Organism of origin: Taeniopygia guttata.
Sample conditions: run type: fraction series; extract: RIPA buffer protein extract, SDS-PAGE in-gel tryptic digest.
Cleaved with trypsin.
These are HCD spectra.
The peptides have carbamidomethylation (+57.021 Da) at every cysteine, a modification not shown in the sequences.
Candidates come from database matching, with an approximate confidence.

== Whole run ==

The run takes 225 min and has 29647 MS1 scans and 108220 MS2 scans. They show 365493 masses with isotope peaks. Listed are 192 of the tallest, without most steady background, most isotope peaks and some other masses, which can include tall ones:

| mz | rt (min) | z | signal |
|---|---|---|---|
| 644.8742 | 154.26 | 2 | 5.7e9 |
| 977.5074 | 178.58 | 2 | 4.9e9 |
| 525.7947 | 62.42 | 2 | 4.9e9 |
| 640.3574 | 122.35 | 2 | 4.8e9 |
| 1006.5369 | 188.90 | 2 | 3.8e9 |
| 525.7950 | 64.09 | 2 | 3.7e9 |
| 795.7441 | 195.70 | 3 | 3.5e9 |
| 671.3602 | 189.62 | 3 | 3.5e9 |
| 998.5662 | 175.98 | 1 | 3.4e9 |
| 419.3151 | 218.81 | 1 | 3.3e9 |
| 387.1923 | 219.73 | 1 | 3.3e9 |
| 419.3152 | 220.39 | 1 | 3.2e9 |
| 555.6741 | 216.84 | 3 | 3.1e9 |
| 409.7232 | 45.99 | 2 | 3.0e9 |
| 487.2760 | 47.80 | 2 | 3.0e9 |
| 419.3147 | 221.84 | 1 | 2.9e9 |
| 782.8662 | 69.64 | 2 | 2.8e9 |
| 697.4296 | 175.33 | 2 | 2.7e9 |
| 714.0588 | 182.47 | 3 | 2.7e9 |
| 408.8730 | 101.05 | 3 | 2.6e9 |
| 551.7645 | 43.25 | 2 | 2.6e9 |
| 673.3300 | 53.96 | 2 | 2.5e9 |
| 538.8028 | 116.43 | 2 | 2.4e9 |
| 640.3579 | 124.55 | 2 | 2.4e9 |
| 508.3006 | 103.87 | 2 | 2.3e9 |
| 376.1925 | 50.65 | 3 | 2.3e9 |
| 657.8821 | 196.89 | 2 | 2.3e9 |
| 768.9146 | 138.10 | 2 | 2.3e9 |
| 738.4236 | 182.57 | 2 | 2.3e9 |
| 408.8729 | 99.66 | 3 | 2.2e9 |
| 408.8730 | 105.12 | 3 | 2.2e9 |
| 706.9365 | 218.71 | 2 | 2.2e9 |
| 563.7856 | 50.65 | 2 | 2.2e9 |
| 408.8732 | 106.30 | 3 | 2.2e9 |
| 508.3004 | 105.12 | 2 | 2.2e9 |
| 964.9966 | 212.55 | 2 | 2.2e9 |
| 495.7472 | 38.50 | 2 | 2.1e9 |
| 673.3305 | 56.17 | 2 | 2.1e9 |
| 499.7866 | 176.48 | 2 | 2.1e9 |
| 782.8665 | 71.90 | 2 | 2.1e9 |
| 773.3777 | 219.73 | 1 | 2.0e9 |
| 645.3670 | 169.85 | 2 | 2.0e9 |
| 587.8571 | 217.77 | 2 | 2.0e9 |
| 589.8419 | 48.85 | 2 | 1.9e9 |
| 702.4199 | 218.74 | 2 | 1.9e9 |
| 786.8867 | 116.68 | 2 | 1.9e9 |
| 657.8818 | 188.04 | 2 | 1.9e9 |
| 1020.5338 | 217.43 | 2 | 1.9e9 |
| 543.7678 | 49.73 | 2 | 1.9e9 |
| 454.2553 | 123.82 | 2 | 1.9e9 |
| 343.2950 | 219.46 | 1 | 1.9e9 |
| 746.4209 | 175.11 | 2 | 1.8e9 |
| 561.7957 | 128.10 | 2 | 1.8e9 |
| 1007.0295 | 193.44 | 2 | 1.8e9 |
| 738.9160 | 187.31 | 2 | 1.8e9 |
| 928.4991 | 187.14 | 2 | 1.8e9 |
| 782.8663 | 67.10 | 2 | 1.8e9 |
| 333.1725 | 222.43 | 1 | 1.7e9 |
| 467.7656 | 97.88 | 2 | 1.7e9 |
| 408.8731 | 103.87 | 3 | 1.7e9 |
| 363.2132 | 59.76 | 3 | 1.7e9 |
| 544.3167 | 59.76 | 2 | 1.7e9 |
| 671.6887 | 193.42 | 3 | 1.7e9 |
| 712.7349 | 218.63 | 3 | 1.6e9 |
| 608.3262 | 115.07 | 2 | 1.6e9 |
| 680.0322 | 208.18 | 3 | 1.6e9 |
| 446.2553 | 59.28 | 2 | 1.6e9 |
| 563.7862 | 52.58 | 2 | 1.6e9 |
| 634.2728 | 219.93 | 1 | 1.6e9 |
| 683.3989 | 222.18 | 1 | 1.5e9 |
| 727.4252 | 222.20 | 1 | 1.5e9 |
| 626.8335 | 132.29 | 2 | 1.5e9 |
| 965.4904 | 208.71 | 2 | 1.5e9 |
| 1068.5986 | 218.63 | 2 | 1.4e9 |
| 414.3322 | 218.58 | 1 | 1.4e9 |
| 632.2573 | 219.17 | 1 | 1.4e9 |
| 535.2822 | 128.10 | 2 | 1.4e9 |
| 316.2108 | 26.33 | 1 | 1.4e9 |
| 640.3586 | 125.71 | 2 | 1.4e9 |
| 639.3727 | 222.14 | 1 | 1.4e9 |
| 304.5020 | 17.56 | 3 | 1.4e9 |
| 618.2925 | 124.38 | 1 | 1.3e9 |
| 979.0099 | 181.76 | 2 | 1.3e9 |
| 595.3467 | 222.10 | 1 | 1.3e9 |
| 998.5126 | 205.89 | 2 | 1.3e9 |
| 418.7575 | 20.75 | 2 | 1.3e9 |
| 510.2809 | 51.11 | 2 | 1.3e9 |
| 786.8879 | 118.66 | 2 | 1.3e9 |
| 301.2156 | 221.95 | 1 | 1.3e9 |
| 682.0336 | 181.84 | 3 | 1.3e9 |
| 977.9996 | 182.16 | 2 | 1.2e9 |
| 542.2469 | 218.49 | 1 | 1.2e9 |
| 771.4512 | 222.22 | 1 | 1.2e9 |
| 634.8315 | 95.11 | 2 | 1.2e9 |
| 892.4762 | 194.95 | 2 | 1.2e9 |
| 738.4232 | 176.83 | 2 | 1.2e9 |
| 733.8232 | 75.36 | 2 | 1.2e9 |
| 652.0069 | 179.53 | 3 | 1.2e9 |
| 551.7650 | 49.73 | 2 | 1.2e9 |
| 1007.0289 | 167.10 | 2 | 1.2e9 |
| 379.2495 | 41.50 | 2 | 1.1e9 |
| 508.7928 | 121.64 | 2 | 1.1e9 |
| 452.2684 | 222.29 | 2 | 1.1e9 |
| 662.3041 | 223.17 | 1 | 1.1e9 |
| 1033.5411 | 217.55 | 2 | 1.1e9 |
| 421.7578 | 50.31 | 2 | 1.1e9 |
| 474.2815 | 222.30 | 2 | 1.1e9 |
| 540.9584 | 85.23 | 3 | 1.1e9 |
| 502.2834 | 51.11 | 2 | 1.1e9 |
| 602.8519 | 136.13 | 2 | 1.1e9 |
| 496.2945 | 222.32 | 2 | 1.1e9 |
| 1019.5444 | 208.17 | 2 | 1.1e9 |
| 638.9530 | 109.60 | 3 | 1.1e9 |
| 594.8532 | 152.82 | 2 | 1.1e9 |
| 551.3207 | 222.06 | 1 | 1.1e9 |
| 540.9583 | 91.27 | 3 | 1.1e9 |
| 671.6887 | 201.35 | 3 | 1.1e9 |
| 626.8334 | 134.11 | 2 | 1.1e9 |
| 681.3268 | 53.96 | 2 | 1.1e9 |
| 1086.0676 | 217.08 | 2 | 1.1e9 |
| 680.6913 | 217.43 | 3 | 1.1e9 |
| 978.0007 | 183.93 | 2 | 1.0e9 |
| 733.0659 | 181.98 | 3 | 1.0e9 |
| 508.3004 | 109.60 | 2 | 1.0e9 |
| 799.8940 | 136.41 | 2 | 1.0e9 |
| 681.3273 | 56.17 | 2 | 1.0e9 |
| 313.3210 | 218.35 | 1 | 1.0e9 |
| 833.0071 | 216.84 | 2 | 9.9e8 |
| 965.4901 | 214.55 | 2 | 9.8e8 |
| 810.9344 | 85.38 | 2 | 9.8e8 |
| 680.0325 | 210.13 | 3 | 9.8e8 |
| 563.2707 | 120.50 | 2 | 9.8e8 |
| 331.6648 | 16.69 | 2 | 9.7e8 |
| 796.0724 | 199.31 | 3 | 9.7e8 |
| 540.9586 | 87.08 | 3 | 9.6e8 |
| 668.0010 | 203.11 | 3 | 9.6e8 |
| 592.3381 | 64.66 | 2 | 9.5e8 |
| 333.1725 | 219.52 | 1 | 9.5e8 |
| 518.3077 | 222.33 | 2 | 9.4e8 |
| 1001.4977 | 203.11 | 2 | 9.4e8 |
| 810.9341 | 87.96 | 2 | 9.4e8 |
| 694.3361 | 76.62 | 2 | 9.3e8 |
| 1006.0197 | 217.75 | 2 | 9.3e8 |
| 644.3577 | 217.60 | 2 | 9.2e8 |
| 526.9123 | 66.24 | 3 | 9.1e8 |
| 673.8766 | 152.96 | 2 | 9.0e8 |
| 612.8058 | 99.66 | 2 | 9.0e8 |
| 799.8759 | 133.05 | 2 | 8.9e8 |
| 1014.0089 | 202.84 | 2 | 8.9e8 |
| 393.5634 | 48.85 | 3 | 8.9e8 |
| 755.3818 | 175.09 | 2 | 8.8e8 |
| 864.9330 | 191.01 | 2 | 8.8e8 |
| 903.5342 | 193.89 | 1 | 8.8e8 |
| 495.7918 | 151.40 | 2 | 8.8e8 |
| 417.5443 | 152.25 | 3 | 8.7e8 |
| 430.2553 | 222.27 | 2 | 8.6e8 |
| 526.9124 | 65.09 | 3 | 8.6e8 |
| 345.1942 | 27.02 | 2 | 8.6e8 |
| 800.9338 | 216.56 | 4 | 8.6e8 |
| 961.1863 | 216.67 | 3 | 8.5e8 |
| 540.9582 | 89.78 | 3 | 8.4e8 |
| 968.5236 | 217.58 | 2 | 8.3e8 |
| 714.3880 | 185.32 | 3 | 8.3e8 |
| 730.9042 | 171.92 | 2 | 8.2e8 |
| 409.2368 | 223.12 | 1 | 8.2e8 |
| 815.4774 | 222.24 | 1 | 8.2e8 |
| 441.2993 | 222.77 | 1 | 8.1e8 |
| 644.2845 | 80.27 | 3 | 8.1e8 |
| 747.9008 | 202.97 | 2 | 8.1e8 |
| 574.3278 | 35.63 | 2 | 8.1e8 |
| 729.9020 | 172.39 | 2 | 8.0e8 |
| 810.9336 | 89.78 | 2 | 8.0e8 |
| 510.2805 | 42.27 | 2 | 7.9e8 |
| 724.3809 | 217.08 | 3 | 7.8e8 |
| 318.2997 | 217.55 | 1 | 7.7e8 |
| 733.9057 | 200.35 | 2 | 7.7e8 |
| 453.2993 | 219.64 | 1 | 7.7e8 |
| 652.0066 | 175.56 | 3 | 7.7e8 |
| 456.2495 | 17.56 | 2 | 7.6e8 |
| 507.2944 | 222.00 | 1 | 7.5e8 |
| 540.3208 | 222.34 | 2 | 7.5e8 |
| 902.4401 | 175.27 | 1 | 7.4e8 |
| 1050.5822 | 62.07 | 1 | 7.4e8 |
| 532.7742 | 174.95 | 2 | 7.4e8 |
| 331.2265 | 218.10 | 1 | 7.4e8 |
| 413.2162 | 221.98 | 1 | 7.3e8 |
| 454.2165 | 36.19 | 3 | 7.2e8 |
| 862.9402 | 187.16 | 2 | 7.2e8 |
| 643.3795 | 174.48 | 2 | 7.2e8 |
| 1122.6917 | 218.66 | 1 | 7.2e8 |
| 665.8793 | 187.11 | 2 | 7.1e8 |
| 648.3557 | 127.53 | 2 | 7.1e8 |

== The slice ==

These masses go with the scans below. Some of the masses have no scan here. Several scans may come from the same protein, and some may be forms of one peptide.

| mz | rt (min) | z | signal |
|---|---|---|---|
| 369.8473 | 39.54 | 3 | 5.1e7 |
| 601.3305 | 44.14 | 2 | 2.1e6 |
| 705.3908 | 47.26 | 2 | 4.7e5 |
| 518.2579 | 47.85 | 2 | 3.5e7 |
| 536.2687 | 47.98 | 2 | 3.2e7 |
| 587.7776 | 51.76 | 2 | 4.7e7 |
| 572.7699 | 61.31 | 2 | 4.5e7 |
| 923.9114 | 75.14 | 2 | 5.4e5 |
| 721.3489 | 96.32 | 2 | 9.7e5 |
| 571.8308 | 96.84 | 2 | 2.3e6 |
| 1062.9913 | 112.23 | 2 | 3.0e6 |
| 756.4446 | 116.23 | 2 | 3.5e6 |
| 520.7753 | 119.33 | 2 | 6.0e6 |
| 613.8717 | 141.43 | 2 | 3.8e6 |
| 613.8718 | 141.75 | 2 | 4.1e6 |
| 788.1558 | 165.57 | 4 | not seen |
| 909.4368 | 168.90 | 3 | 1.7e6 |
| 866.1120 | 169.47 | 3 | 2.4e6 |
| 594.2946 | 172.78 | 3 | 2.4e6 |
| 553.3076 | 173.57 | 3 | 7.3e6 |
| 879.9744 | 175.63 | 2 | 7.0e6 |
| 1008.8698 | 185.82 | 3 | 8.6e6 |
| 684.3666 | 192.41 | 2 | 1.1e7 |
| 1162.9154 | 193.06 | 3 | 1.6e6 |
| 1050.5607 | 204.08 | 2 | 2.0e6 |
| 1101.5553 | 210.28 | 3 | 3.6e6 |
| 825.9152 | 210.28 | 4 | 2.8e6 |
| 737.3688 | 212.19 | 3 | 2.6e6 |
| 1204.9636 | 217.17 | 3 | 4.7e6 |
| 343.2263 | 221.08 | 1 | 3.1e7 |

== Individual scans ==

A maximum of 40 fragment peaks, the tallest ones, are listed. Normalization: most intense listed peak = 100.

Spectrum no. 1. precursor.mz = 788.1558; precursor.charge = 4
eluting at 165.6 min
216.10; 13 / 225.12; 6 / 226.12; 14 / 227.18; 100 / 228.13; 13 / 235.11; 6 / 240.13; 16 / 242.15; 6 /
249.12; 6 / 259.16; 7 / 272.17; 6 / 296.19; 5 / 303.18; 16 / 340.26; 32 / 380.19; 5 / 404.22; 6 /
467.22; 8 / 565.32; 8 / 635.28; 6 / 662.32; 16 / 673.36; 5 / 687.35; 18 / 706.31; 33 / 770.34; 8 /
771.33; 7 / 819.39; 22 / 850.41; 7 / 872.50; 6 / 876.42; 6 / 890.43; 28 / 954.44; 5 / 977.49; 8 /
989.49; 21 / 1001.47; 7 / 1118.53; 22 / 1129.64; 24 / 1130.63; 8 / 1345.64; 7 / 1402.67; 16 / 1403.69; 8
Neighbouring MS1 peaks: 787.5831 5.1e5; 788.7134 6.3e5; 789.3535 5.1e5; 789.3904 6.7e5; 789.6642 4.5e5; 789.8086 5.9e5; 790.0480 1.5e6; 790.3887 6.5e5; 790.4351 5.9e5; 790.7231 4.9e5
Peak annotations:
* 635.28 = y4
* 706.31 = y5
* 819.39 = y6
* 890.43 = y7
* 989.49 = y8
* 1118.53 = y9
* 1402.67 = y13
* 380.19 = b3
* 467.22 = b4
* 1129.64 = b11
* 565.32 = b11++
* 1001.47 = y19-H2O++
* 225.12 = b2-H2O
* 228.13 = int LGG
* 242.15 = int VAA
* 296.19 = int PVV
Candidates: {"IEHSPKPVVAAISGSCLGGGLEVAIACHYR at M+1": "90%"}

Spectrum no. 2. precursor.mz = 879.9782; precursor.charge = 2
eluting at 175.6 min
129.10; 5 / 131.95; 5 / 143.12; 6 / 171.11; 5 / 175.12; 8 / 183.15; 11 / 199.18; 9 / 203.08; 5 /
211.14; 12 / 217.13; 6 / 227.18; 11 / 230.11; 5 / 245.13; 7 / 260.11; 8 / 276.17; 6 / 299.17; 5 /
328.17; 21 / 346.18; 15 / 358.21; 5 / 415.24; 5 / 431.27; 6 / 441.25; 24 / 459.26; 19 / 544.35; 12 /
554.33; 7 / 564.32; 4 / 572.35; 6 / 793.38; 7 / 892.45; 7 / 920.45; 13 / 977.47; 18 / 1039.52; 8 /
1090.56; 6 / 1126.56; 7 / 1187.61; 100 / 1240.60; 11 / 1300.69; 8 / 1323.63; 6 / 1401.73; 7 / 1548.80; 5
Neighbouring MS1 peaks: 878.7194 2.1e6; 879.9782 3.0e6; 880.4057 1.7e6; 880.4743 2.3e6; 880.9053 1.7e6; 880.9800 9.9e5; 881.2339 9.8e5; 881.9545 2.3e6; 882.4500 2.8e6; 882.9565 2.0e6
Peak annotations:
* 175.12 = y1
* 276.17 = y2
* 920.45 = y8
* 977.47 = y9
* 1090.56 = y10
* 1187.61 = y11
* 1300.69 = y12
* 1401.73 = y13
* 1548.80 = y14
* 211.14 = b2
* 358.21 = b3
* 459.26 = b4
* 572.35 = b5
* 441.25 = b4-H2O
* 554.33 = b5-H2O
* 183.15 = a2
* 431.27 = a4
* 544.35 = a5
* 143.12 = int LG-CO
* 171.11 = int LG
* 217.13 = int PF-CO
* 245.13 = int PF
* 328.17 = int PFT-H2O
* 346.18 = int PFT
Candidates: {"LPFTLPLGPSPAYETR": "99%"}

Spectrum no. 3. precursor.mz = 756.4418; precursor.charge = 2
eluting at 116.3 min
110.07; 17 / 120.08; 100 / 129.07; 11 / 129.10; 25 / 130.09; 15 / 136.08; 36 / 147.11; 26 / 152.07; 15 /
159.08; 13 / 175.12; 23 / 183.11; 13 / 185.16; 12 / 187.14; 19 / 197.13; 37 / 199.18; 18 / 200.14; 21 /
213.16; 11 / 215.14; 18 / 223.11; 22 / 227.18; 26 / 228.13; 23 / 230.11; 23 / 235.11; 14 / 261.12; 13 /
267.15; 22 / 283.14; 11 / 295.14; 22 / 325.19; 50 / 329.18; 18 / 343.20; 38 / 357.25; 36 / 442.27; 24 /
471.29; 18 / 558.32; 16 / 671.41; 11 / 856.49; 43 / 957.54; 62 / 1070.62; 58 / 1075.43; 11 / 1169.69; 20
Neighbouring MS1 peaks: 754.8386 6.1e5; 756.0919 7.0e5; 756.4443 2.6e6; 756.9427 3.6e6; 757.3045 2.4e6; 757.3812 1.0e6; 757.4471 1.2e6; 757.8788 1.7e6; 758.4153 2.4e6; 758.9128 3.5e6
Peak annotations:
* 147.11 = y1
* 357.25 = y3
* 471.29 = y4
* 558.32 = y5
* 671.41 = y6
* 856.49 = y8
* 957.54 = y9
* 1070.62 = y10
* 1169.69 = y11
* 215.14 = b2
* 343.20 = b3
* 442.27 = b4
* 129.10 = y1-H2O
* 130.09 = y1-NH3
* 197.13 = b2-H2O
* 325.19 = b3-H2O
* 187.14 = a2
* 159.08 = int TG
* 185.16 = int VL-CO
* 200.14 = int QV-CO
* 213.16 = int VL
* 228.13 = int QV
* 230.11 = int TQ
* 329.18 = int TQV
Candidates: {"LTQVLTGQLSNPIK": "99%"}

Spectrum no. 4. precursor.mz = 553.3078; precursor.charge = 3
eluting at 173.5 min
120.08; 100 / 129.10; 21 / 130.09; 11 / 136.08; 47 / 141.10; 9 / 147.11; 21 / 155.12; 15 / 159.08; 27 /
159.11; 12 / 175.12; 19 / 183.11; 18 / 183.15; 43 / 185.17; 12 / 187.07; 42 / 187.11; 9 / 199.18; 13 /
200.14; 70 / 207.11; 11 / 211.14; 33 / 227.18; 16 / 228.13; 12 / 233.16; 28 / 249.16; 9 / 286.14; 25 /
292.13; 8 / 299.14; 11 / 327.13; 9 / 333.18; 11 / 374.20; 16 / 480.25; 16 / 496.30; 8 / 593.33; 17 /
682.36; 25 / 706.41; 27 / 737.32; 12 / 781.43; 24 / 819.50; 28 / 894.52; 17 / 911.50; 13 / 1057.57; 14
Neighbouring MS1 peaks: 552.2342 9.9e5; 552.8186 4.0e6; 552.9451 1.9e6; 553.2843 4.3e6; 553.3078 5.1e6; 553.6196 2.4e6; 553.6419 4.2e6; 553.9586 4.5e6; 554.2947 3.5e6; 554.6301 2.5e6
Peak annotations:
* 175.12 = y1
* 496.30 = y4
* 682.36 = y6
* 781.43 = y7
* 894.52 = y8
* 1057.57 = y9
* 228.13 = b2
* 200.14 = a2
* 286.14 = int VGE
* 374.20 = int PLY
* 136.08 = Imm-Y
Candidates: {"NLPLYYLVGEHALR": "99%"}

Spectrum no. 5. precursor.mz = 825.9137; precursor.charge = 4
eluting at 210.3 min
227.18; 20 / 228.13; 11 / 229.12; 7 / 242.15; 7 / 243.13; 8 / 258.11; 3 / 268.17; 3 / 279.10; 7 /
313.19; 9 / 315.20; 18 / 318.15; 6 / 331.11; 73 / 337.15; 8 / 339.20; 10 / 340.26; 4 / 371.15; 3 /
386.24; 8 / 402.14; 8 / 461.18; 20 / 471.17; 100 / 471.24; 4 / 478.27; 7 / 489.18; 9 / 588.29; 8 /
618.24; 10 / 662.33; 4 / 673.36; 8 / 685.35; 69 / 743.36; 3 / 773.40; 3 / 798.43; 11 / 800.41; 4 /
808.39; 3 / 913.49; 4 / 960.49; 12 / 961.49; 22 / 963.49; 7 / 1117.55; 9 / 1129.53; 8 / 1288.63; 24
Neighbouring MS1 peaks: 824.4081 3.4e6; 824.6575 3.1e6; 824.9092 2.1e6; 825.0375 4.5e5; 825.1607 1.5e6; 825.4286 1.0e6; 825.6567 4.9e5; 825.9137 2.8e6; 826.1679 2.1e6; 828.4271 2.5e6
Peak annotations:
* 315.20 = y3
* 386.24 = y4
* 588.29 = y6
* 685.35 = y7
* 798.43 = y8
* 800.41 = b7
* 913.49 = b8
* 339.20 = b3-H2O
* 371.15 = int PSDA
* 471.24 = int ELVE
Candidates: {"IKDVESQIEESLQELVETTSDQLPSDAPAK at M+1": "35%", "IKDVESQIEESLQELVETTSDQ[Deamidated]LPSDAPAK": "20%", "anything else": "45%"}

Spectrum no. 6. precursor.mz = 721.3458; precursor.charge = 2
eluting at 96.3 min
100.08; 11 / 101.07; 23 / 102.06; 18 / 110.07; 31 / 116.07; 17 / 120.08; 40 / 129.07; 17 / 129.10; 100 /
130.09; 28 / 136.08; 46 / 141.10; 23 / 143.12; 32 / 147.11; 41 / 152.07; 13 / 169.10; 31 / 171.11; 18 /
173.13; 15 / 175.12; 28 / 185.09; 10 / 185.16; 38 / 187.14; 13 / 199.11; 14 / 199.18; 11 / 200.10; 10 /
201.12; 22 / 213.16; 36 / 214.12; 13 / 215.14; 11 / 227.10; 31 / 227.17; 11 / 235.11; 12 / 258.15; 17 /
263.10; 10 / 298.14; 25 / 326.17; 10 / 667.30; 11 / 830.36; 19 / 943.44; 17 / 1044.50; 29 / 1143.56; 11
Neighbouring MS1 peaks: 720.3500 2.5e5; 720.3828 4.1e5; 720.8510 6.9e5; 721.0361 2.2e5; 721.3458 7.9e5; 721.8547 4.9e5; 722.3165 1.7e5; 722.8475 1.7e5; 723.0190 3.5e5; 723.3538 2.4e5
Peak annotations:
* 175.12 = y1
* 667.30 = y5
* 830.36 = y6
* 943.44 = y7
* 1044.50 = y8
* 1143.56 = y9
* 169.10 = b2
* 298.14 = b3
* 141.10 = a2
* 326.17 = int PEV
* 101.07 = Imm-Q
* 102.06 = Imm-E
* 120.08 = Imm-F
* 136.08 = Imm-Y
Candidates: {"APEVTLYCQGFR at M+1": "90%"}

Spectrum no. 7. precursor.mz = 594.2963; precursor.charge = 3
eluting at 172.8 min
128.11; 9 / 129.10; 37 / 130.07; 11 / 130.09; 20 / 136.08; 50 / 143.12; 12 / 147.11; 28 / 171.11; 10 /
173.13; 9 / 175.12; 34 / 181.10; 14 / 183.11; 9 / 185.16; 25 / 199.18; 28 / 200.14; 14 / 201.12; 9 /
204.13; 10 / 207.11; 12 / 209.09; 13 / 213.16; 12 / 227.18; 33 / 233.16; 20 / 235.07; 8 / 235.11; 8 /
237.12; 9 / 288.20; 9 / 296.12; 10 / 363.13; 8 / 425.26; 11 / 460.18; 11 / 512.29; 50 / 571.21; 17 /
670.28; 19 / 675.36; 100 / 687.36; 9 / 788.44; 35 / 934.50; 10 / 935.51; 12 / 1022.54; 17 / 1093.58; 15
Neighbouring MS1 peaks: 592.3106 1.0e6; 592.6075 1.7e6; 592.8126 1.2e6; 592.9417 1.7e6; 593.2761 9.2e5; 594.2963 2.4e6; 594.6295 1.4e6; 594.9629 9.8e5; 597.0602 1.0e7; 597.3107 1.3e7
Peak annotations:
* 175.12 = y1
* 288.20 = y2
* 425.26 = y3
* 512.29 = y4
* 675.36 = y5
* 788.44 = y6
* 935.51 = y7
* 1022.54 = y8
* 1093.58 = y9
* 209.09 = b2-H2O
* 296.12 = b3-H2O
* 571.21 = b5-H2O
* 670.28 = b6-H2O
* 143.12 = int VA-CO
* 171.11 = int VA
* 207.11 = int SF-CO
* 235.07 = int SM[Oxidation]
* 235.11 = int SF
* 363.13 = int SM[Oxidation]Q
* 460.18 = int PSM[Oxidation]Q
* 136.08 = Imm-Y
Candidates: {"EPSM[Oxidation]QVASFIYSHLR": "99%"}

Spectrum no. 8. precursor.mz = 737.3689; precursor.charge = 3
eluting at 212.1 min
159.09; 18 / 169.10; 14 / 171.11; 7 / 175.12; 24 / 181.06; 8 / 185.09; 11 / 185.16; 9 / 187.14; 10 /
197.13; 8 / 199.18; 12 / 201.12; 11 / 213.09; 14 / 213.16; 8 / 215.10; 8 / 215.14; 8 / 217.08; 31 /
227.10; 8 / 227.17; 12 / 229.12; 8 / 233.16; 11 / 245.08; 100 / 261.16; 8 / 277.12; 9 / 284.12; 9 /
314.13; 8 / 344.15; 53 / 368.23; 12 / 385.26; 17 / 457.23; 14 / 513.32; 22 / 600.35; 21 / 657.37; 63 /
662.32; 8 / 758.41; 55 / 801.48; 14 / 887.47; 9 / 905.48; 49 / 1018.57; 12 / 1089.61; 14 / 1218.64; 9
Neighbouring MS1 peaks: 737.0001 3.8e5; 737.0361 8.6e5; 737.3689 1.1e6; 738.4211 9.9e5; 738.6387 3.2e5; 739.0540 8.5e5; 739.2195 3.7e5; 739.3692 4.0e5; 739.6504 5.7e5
Peak annotations:
* 175.12 = y1
* 385.26 = y3
* 513.32 = y5
* 600.35 = y6
* 657.37 = y7
* 758.41 = y8
* 905.48 = y9
* 1018.57 = y10
* 1089.61 = y11
* 1218.64 = y12
* 245.08 = b2
* 344.15 = b3
* 457.23 = b4
* 368.23 = y3-NH3
* 887.47 = y9-H2O
* 217.08 = a2
* 169.10 = int AP
* 185.16 = int VL-CO
* 201.12 = int EV-CO
* 213.16 = int VL
* 229.12 = int EV
* 233.16 = int LF-CO
* 261.16 = int LF
* 159.09 = Imm-W
Candidates: {"DEVLFSNWEALFTGSGAPLR at M+1": "95%"}

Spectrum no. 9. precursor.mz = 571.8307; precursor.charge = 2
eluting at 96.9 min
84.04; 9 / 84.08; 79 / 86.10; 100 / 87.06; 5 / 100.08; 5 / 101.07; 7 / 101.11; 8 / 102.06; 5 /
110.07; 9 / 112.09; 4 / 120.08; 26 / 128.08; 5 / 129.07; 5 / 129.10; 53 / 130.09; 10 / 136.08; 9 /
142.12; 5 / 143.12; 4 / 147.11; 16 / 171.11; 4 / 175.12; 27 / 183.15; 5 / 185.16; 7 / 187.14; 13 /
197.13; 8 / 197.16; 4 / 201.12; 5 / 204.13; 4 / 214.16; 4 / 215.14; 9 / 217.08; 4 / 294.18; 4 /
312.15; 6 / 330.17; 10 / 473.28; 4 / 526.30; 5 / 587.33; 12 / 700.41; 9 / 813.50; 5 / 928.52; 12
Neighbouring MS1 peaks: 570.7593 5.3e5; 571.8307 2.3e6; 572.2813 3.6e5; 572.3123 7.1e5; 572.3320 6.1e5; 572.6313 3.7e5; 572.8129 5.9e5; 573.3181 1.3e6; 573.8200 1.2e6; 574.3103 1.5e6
Peak annotations:
* 175.12 = y1
* 473.28 = y4
* 587.33 = y5
* 700.41 = y6
* 928.52 = y8
* 215.14 = b2
* 330.17 = b3
* 197.13 = b2-H2O
* 312.15 = b3-H2O
* 187.14 = a2
* 217.08 = int TD
* 86.10 = Imm-L/I
* 87.06 = Imm-N
* 112.09 = Imm-R-NH3
Candidates: {"LTDLLNANIR": "99%"}

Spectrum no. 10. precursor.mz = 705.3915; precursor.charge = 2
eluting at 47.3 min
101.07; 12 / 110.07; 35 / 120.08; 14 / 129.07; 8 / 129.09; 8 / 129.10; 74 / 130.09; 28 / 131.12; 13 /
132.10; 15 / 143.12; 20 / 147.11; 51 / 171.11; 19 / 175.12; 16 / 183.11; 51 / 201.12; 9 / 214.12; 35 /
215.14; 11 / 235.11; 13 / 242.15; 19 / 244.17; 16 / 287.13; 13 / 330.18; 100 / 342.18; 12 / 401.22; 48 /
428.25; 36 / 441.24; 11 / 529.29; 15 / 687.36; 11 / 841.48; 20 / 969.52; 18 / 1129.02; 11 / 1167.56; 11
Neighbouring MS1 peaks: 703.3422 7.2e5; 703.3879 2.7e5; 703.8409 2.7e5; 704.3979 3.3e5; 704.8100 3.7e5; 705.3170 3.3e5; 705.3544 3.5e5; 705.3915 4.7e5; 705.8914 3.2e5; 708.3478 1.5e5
Peak annotations:
* 147.11 = y1
* 244.17 = y2
* 428.25 = y4
* 529.29 = y5
* 841.48 = y8
* 171.11 = b2
* 342.18 = b4
* 441.24 = b5
* 129.10 = y1-H2O
* 130.09 = y1-NH3
* 143.12 = a2
* 101.07 = Imm-Q
Candidates: {"VAGNVQAQITPSPK": "99%"}

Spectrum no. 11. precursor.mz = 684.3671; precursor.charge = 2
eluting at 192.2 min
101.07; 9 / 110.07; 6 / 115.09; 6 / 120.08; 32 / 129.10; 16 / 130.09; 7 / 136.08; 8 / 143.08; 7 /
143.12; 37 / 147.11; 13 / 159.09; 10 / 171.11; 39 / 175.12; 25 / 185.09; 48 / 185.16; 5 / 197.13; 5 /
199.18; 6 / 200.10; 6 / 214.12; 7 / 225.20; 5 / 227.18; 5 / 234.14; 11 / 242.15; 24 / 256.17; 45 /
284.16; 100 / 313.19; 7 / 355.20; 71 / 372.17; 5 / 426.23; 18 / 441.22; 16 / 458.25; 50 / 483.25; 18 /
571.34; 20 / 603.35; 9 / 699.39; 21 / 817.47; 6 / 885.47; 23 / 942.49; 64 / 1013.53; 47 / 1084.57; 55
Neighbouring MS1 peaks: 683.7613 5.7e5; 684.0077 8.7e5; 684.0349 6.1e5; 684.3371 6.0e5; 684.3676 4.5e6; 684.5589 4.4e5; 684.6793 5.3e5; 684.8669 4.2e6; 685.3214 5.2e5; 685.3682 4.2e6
Peak annotations:
* 175.12 = y1
* 458.25 = y3
* 571.34 = y4
* 699.39 = y5
* 885.47 = y6
* 942.49 = y7
* 1013.53 = y8
* 1084.57 = y9
* 185.09 = b2
* 284.16 = b3
* 355.20 = b4
* 426.23 = b5
* 483.25 = b6
* 441.22 = y3-NH3
* 256.17 = a3
* 115.09 = int AA-CO
* 143.08 = int AA
* 143.12 = int AV-CO
* 171.11 = int AV
* 200.10 = int AAG
* 242.15 = int QL
* 313.19 = int AVAA
* 372.17 = int GWQ
* 101.07 = Imm-Q
* 159.09 = Imm-W
Candidates: {"[Acetyl]-AAVAAGWQLPWR": "99%"}

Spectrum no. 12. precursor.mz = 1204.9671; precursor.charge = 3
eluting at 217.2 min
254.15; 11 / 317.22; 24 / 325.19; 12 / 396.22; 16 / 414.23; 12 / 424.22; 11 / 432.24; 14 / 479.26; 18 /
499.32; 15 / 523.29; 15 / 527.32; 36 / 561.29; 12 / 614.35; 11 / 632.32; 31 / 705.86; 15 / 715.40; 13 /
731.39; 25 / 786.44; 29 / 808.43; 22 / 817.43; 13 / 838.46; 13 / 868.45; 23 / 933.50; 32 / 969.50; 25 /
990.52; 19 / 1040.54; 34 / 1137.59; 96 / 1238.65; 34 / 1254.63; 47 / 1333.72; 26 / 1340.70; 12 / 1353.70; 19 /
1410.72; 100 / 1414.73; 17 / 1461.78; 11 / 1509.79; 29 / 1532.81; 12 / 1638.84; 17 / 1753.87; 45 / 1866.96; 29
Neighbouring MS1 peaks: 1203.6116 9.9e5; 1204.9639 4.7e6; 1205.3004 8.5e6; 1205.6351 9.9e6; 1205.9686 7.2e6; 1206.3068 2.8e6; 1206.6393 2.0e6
Peak annotations:
* 317.22 = y3
* 432.24 = y4
* 561.29 = y5
* 632.32 = y6
* 731.39 = y7
* 868.45 = y8
* 969.50 = y9
* 1040.54 = y10
* 1254.63 = y12
* 1353.70 = y13
* 1410.72 = y14
* 705.86 = y14++
* 1509.79 = y15
* 1638.84 = y16
* 1753.87 = y17
* 1866.96 = y18
* 1238.65 = y25++
* 1340.70 = y27++
* 414.23 = b4
* 527.32 = b5
* 614.35 = b6
* 715.40 = b7
* 786.44 = b8
* 933.50 = b9
* 990.52 = b10
* 1137.59 = b11
* 1333.72 = b13
* 1461.78 = b15
* 1532.81 = b16
* 817.43 = b17++
* 325.19 = b3-H2O
* 396.22 = b4-H2O
* 808.43 = b17-H2O++
* 499.32 = a5
* 254.15 = int PVG
Candidates: {"KVDAISTAFGFPVGAATLIDEVGVDVATHVAEDLGK": "99%"}

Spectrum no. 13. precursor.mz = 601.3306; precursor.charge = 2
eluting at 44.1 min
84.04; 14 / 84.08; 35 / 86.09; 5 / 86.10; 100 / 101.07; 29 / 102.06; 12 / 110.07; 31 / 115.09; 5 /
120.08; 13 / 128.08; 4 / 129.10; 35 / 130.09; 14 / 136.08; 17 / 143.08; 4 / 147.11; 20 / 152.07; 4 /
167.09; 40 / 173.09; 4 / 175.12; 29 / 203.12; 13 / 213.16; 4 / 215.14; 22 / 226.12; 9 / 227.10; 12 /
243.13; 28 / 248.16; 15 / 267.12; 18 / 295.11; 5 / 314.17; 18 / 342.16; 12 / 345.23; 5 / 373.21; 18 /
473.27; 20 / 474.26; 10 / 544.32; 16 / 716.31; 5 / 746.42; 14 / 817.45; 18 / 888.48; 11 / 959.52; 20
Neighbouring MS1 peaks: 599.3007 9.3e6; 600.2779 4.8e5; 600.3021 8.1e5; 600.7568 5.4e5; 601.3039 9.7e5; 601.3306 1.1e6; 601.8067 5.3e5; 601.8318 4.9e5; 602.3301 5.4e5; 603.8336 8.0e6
Peak annotations:
* 175.12 = y1
* 544.32 = y5
* 746.42 = y7
* 817.45 = y8
* 888.48 = y9
* 959.52 = y10
* 243.13 = b2
* 314.17 = b3
* 215.14 = a2
* 84.04 = Imm-E-H2O
* 86.10 = Imm-L/I
* 101.07 = Imm-Q
* 102.06 = Imm-E
Candidates: {"IEAAATTGQLAR": "99%"}

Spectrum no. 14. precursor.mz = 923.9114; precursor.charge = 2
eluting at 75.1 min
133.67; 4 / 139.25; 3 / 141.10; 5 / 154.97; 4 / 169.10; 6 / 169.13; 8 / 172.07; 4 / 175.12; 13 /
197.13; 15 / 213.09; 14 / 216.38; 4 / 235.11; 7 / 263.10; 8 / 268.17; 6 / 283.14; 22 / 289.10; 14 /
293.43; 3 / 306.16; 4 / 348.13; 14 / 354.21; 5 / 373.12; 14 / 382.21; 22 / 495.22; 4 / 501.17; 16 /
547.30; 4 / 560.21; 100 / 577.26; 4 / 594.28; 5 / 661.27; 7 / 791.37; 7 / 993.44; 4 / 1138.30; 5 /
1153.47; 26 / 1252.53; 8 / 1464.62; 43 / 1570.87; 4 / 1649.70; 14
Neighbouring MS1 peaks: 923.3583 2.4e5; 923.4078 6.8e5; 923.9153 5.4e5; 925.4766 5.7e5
Peak annotations:
* 175.12 = y1
* 306.16 = y2
* 547.30 = y4
* 791.37 = y6
* 993.44 = y8
* 1153.47 = y9
* 1252.53 = y10
* 1464.62 = y12
* 1649.70 = y14
* 197.13 = b2
* 268.17 = b3
* 382.21 = b4
* 594.28 = b6
* 577.26 = b6-NH3
* 169.13 = a2
* 354.21 = a4
* 141.10 = int PA-CO
* 169.10 = int PA
* 213.09 = int PD
* 283.14 = int PAN
* 495.22 = int PANPD
Candidates: {"VPANPDVCSDEDIQMR at M+1": "99%"}

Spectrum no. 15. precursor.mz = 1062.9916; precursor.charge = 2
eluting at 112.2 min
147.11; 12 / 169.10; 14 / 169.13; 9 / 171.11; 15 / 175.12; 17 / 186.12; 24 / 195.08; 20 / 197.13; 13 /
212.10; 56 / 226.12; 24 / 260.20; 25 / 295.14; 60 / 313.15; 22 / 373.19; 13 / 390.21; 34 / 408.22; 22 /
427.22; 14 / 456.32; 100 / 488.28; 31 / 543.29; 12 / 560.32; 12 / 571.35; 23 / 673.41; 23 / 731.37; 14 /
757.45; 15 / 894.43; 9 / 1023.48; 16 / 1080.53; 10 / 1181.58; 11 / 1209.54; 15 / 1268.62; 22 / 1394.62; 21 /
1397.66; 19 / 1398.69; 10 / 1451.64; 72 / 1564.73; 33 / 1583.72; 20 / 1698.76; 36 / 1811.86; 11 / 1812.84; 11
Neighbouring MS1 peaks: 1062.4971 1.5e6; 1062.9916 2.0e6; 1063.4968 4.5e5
Peak annotations:
* 147.11 = y1
* 260.20 = y2
* 456.32 = y4
* 571.35 = y5
* 757.45 = y7
* 1080.53 = y9
* 1181.58 = y10
* 1268.62 = y11
* 1397.66 = y12
* 1583.72 = y14
* 1698.76 = y15
* 1811.86 = y16
* 212.10 = b2
* 313.15 = b3
* 195.08 = b2-NH3
* 295.14 = b3-H2O
* 408.22 = b4-H2O
* 169.13 = int PV-CO
* 197.13 = int PV
* 427.22 = int PTID
Candidates: {"NPTIDGEESTCYSVDPVLK at M+1": "99%"}

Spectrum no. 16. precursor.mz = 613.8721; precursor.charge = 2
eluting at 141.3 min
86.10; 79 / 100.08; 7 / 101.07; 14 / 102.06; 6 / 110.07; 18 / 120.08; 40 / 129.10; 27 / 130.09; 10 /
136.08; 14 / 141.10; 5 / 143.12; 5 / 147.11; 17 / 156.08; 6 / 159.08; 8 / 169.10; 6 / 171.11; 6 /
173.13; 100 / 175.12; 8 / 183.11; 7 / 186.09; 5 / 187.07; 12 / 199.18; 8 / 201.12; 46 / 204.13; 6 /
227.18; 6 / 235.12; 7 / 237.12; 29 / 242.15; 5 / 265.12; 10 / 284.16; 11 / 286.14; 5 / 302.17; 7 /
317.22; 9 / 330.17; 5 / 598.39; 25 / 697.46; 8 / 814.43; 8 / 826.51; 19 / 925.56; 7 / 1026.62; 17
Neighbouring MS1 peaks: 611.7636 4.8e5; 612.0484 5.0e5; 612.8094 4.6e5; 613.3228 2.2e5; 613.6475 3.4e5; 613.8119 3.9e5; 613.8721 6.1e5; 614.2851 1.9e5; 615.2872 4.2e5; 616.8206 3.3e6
Peak annotations:
* 147.11 = y1
* 317.22 = y3
* 598.39 = y6
* 697.46 = y7
* 826.51 = y8
* 925.56 = y9
* 1026.62 = y10
* 201.12 = b2
* 302.17 = b3
* 129.10 = y1-H2O
* 130.09 = y1-NH3
* 183.11 = b2-H2O
* 284.16 = b3-H2O
* 173.13 = a2
* 141.10 = int PA-CO
* 143.12 = int LG-CO
* 169.10 = int PA
* 171.11 = int LG
* 242.15 = int ALG
* 330.17 = int TVE
* 86.10 = Imm-L/I
* 102.06 = Imm-E
Candidates: {"TVTVEVPALGLK": "99%"}

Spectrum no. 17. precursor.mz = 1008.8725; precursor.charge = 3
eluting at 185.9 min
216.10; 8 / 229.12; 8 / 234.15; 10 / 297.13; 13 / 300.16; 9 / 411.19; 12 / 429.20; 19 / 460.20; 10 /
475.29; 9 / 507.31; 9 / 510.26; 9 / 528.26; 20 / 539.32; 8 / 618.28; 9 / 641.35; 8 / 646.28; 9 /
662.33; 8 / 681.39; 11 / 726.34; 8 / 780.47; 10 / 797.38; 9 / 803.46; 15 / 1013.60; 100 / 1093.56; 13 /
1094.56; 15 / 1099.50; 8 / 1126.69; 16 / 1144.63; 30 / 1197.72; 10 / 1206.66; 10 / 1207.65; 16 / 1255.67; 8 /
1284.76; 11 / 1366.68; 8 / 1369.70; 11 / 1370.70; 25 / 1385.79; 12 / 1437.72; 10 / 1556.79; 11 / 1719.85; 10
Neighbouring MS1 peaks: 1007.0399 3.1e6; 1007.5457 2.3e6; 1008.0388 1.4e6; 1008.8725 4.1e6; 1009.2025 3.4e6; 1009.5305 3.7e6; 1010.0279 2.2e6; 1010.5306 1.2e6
Peak annotations:
* 234.15 = y2
* 475.29 = y5
* 803.46 = y8
* 1013.60 = y10
* 507.31 = y10++
* 1126.69 = y11
* 1197.72 = y12
* 1284.76 = y13
* 1385.79 = y14
* 229.12 = b2
* 429.20 = b4
* 528.26 = b5
* 641.35 = b6
* 1366.68 = b12
* 1437.72 = b13
* 411.19 = b4-H2O
* 510.26 = b5-H2O
* 216.10 = int NT
* 300.16 = int VEA
* 539.32 = int PISQI
* 726.34 = int PAHCIF
Candidates: {"EVEAVIPAHCIFASNTSALPISQIAAVSK at M+1": "95%"}

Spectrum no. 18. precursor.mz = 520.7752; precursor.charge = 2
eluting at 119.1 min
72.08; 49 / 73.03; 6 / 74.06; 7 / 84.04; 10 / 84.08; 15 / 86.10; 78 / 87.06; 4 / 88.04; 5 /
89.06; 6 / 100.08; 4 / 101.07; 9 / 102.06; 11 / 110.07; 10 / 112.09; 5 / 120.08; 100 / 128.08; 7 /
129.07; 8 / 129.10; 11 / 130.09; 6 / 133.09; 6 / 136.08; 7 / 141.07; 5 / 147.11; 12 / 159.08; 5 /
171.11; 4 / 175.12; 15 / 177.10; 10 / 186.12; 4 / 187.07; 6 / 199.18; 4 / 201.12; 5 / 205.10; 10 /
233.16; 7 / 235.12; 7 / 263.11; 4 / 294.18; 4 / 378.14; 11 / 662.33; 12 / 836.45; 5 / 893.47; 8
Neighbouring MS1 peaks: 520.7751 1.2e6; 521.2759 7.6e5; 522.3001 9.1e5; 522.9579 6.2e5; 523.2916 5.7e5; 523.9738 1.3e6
Peak annotations:
* 147.11 = y1
* 294.18 = y2
* 836.45 = y8
* 893.47 = y9
* 205.10 = b2
* 129.10 = y1-H2O
* 130.09 = y1-NH3
* 177.10 = a2
* 201.12 = int SI
* 84.08 = Imm-K-NH3
* 86.10 = Imm-L/I
* 88.04 = Imm-D
* 120.08 = Imm-F
Candidates: {"FGGGSIDLFK": "90%"}

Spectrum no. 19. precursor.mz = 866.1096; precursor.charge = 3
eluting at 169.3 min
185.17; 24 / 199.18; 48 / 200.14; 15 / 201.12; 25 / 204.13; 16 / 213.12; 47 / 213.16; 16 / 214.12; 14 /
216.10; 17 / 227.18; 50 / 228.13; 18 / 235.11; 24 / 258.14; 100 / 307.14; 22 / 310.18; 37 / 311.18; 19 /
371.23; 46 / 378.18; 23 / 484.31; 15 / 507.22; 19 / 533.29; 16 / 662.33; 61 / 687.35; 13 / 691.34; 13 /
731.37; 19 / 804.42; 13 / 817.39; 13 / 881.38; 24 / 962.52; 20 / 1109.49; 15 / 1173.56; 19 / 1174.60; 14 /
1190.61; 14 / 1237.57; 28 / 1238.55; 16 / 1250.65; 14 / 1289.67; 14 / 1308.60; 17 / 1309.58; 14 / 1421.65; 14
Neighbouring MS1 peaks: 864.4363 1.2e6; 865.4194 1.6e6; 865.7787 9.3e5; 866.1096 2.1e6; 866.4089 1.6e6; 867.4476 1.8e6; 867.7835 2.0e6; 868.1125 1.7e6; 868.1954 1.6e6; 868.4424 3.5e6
Peak annotations:
* 307.14 = y2
* 378.18 = y3
* 507.22 = y4
* 881.38 = y7
* 1109.49 = y9
* 1237.57 = y11
* 1308.60 = y12
* 258.14 = b3
* 371.23 = b4
* 484.31 = b5
* 817.39 = y7-CH4SO
* 1173.56 = y11-CH4SO
Candidates: {"SAVLISSKPGSFIAGADLNM[Oxidation]LEACK at M+1": "90%"}

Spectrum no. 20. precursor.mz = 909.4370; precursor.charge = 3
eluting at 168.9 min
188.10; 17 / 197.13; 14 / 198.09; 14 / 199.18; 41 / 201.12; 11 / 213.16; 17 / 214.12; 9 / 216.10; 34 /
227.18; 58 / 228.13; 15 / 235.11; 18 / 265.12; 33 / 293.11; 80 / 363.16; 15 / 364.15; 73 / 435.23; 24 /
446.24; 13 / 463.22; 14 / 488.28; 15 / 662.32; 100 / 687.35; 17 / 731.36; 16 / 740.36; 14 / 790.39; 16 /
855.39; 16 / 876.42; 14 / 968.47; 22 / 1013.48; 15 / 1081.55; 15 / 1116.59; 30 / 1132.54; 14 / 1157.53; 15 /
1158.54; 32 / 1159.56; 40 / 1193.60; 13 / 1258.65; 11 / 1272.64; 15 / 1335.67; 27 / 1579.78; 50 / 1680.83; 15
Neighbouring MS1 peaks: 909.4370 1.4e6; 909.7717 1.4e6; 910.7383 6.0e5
Peak annotations:
* 740.36 = y7
* 855.39 = y8
* 968.47 = y9
* 1081.55 = y10
* 1579.78 = y14
* 790.39 = y14++
* 1680.83 = y15
* 293.11 = b2
* 364.15 = b3
* 463.22 = b4
* 1013.48 = y18-NH3++
* 265.12 = a2
* 435.23 = a4
* 363.16 = int SQF
Candidates: {"YEAVYGSQFTPCQLLLDHANSPSK at M+1": "85%", "anything else": "15%"}

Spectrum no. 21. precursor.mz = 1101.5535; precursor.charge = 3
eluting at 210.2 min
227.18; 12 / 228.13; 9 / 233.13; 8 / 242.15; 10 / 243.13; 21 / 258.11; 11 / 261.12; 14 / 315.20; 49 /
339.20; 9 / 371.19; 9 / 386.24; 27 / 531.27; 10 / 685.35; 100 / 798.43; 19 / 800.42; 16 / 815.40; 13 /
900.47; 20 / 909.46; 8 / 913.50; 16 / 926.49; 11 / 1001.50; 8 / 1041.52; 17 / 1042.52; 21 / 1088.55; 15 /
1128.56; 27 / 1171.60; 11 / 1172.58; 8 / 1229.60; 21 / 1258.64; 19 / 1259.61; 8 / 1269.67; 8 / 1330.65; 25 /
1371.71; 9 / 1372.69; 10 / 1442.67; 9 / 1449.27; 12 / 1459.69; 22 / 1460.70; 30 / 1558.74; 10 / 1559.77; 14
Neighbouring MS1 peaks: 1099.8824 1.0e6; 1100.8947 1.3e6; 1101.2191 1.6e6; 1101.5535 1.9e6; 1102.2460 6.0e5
Peak annotations:
* 315.20 = y3
* 386.24 = y4
* 685.35 = y7
* 798.43 = y8
* 926.49 = y9
* 1041.52 = y10
* 1128.56 = y11
* 1229.60 = y12
* 1330.65 = y13
* 1459.69 = y14
* 1558.74 = y15
* 800.42 = b7
* 913.50 = b8
* 1042.52 = b9
* 1171.60 = b10
* 1258.64 = b11
* 1371.71 = b12
* 909.46 = y9-NH3
* 1442.67 = y14-NH3
* 339.20 = b3-H2O
* 242.15 = int QI
* 243.13 = int IE
* 258.11 = int QE
* 371.19 = int QIE
* 1460.70 = y14 isotope
Candidates: {"IKDVESQIEESLQELVETTSDQLPSDAPAK at M+3": "85%", "IKDVESQIEESLQ[Deamidated]ELVETTSDQLPSDAPAK at M+2": "10%"}

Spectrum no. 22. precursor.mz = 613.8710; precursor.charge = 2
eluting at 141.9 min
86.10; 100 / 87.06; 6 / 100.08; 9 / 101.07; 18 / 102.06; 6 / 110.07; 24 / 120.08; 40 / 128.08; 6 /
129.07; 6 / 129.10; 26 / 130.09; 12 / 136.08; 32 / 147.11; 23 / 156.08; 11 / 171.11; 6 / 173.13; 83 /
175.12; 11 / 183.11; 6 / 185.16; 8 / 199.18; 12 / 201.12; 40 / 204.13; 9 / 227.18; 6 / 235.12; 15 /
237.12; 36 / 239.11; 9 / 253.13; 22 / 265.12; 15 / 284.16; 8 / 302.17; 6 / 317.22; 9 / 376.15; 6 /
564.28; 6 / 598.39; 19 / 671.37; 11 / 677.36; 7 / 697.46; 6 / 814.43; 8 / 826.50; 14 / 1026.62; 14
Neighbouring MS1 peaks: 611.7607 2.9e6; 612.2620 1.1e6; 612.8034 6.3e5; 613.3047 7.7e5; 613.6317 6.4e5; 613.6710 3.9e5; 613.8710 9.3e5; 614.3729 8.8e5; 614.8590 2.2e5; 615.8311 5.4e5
Same precursor as scan 16. Recurring here: that scan's b2, b3, y1, y3, y6, y7, y8 and y10.
Peak annotations:
* 147.11 = y1
* 317.22 = y3
* 598.39 = y6
* 697.46 = y7
* 826.50 = y8
* 1026.62 = y10
* 201.12 = b2
* 302.17 = b3
* 129.10 = y1-H2O
* 130.09 = y1-NH3
* 183.11 = b2-H2O
* 284.16 = b3-H2O
* 173.13 = a2
* 171.11 = int LG
* 86.10 = Imm-L/I
* 102.06 = Imm-E
Candidates: {"TVTVEVPALGLK": "99%"}

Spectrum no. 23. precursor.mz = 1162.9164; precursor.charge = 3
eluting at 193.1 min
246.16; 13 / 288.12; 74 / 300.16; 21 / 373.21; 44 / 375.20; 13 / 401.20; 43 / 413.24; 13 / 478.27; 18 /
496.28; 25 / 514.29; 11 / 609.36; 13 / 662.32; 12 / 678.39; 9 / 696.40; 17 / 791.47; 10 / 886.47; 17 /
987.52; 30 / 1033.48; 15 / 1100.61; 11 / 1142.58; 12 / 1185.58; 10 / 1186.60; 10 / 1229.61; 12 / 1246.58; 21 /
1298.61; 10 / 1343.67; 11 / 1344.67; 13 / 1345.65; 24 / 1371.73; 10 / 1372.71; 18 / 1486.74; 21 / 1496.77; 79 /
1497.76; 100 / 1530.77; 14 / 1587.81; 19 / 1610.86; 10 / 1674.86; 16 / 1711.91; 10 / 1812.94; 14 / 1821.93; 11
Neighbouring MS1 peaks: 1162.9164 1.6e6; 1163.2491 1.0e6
Peak annotations:
* 246.16 = y2
* 375.20 = y3
* 886.47 = y9
* 987.52 = y10
* 1100.61 = y11
* 1343.67 = y13
* 1587.81 = y15
* 1674.86 = y16
* 1821.93 = y17
* 1229.61 = y22++
* 1486.74 = y27++
* 288.12 = b3
* 401.20 = b4
* 514.29 = b5
* 496.28 = b5-H2O
* 373.21 = a4
* 300.16 = int VEA
* 413.24 = int ALVE
Candidates: {"SEALITQADVEEIHQFSPFNEITGGNALVEAR at M+1": "90%"}

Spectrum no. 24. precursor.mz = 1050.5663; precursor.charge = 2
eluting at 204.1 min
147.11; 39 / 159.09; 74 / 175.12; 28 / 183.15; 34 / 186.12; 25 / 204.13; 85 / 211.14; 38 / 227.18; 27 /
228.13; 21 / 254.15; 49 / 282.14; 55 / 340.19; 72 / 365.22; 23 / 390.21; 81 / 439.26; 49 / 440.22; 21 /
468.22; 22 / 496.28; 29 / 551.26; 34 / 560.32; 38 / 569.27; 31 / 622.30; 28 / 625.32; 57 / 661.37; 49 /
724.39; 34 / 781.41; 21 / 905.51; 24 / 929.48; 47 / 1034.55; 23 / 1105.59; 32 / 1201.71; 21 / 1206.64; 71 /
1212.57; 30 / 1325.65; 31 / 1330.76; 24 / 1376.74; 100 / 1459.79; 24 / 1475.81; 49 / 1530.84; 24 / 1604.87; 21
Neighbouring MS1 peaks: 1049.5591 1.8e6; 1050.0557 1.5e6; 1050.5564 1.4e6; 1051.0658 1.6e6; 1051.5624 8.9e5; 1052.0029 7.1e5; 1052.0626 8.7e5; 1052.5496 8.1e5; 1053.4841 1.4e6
Peak annotations:
* 147.11 = y1
* 365.22 = y3
* 905.51 = y8
* 1034.55 = y9
* 1105.59 = y10
* 1206.64 = y11
* 1376.74 = y13
* 1475.81 = y14
* 1604.87 = y15
* 496.28 = b5
* 625.32 = b6
* 724.39 = b7
* 781.41 = b8
* 340.19 = int PLE
* 439.26 = int PLEV
Candidates: {"VADPLEVGITAEGLQEIFAK": "99%"}

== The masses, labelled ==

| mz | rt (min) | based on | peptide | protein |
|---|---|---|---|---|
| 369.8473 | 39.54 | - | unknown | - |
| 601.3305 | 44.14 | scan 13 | IEAAATTGQLAR | Uncharacterized protein (H0Z8U7) |
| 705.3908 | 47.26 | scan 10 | VAGNVQAQITPSPK | Uncharacterized protein (H0Z8U7) |
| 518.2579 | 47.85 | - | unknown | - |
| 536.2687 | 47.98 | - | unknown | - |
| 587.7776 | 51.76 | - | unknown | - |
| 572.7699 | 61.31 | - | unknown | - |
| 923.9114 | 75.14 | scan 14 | VPANPDVCSDEDIQMR at M+1 | HADHA |
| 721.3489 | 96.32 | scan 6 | APEVTLYCQGFR at M+1 | Uncharacterized protein (H0Z8U7) |
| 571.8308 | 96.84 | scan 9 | LTDLLNANIR | Uncharacterized protein (H0Z8U7) |
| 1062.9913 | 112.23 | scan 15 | NPTIDGEESTCYSVDPVLK at M+1 | Uncharacterized protein (H0Z8U7) |
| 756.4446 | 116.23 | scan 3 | LTQVLTGQLSNPIK | Uncharacterized protein (H0Z8U7) |
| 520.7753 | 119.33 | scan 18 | FGGGSIDLFK | HADHA |
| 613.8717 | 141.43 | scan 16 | TVTVEVPALGLK | Uncharacterized protein (H0Z8U7) |
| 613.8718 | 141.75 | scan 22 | TVTVEVPALGLK | Uncharacterized protein (H0Z8U7) |
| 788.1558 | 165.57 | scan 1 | IEHSPKPVVAAISGSCLGGGLEVAIACHYR at M+1 | HADHA |
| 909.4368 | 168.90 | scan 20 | YEAVYGSQFTPCQLLLDHANSPSK at M+1 | HADHA |
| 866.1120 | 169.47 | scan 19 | SAVLISSKPGSFIAGADLNM[Oxidation]LEACK at M+1 | HADHA |
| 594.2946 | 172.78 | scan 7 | EPSM[Oxidation]QVASFIYSHLR | Uncharacterized protein (H0Z8U7) |
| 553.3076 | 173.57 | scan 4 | NLPLYYLVGEHALR | Uncharacterized protein (H0Z8U7) |
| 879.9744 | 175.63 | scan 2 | LPFTLPLGPSPAYETR | Uncharacterized protein (H0Z8U7) |
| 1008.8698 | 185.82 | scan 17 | EVEAVIPAHCIFASNTSALPISQIAAVSK at M+1 | HADHA |
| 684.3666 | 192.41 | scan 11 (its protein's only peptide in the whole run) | [Acetyl]-AAVAAGWQLPWR | TCTA (rests on one peptide) |
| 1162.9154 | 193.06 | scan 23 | SEALITQADVEEIHQFSPFNEITGGNALVEAR at M+1 | Uncharacterized protein (H0Z8U7) |
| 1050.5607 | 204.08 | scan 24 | VADPLEVGITAEGLQEIFAK | Uncharacterized protein (H0Z8U7) |
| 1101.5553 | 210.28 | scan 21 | IKDVESQIEESLQELVETTSDQLPSDAPAK at M+3 | Uncharacterized protein (H0Z8U7) |
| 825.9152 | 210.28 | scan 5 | IKDVESQIEESLQELVETTSDQLPSDAPAK at M+1 (only a guess) | Uncharacterized protein (H0Z8U7), if the peptide is right |
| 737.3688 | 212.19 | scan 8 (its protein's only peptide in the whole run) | DEVLFSNWEALFTGSGAPLR at M+1 | COL18A1 (rests on one peptide) |
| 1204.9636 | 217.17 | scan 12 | KVDAISTAFGFPVGAATLIDEVGVDVATHVAEDLGK | HADHA |
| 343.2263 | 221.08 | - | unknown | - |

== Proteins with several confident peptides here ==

- Scans 1, 12, 14, 17, 18, 19 and 20: 7 peptides of Trifunctional enzyme subunit alpha, mitochondrial (HADHA, A0A674GXN9). These scans cover residues 94-118, 137-166, 468-496, 577-612, 618-627, 668-683 and 743-766 of its 770 residues.
- Scans 2, 3, 4, 6, 7, 9, 10, 13, 15, 16, 21, 22, 23 and 24: 13 peptides of Uncharacterized protein (LOC100227069, H0Z8U7). These scans cover residues 86-99, 220-251, 295-324, 569-583, 665-684, 804-817, 822-831, 1004-1017, 1613-1624, 1691-1718, 1844-1855 and 1932-1950 of its 2011 residues. Scan 5 may belong here too.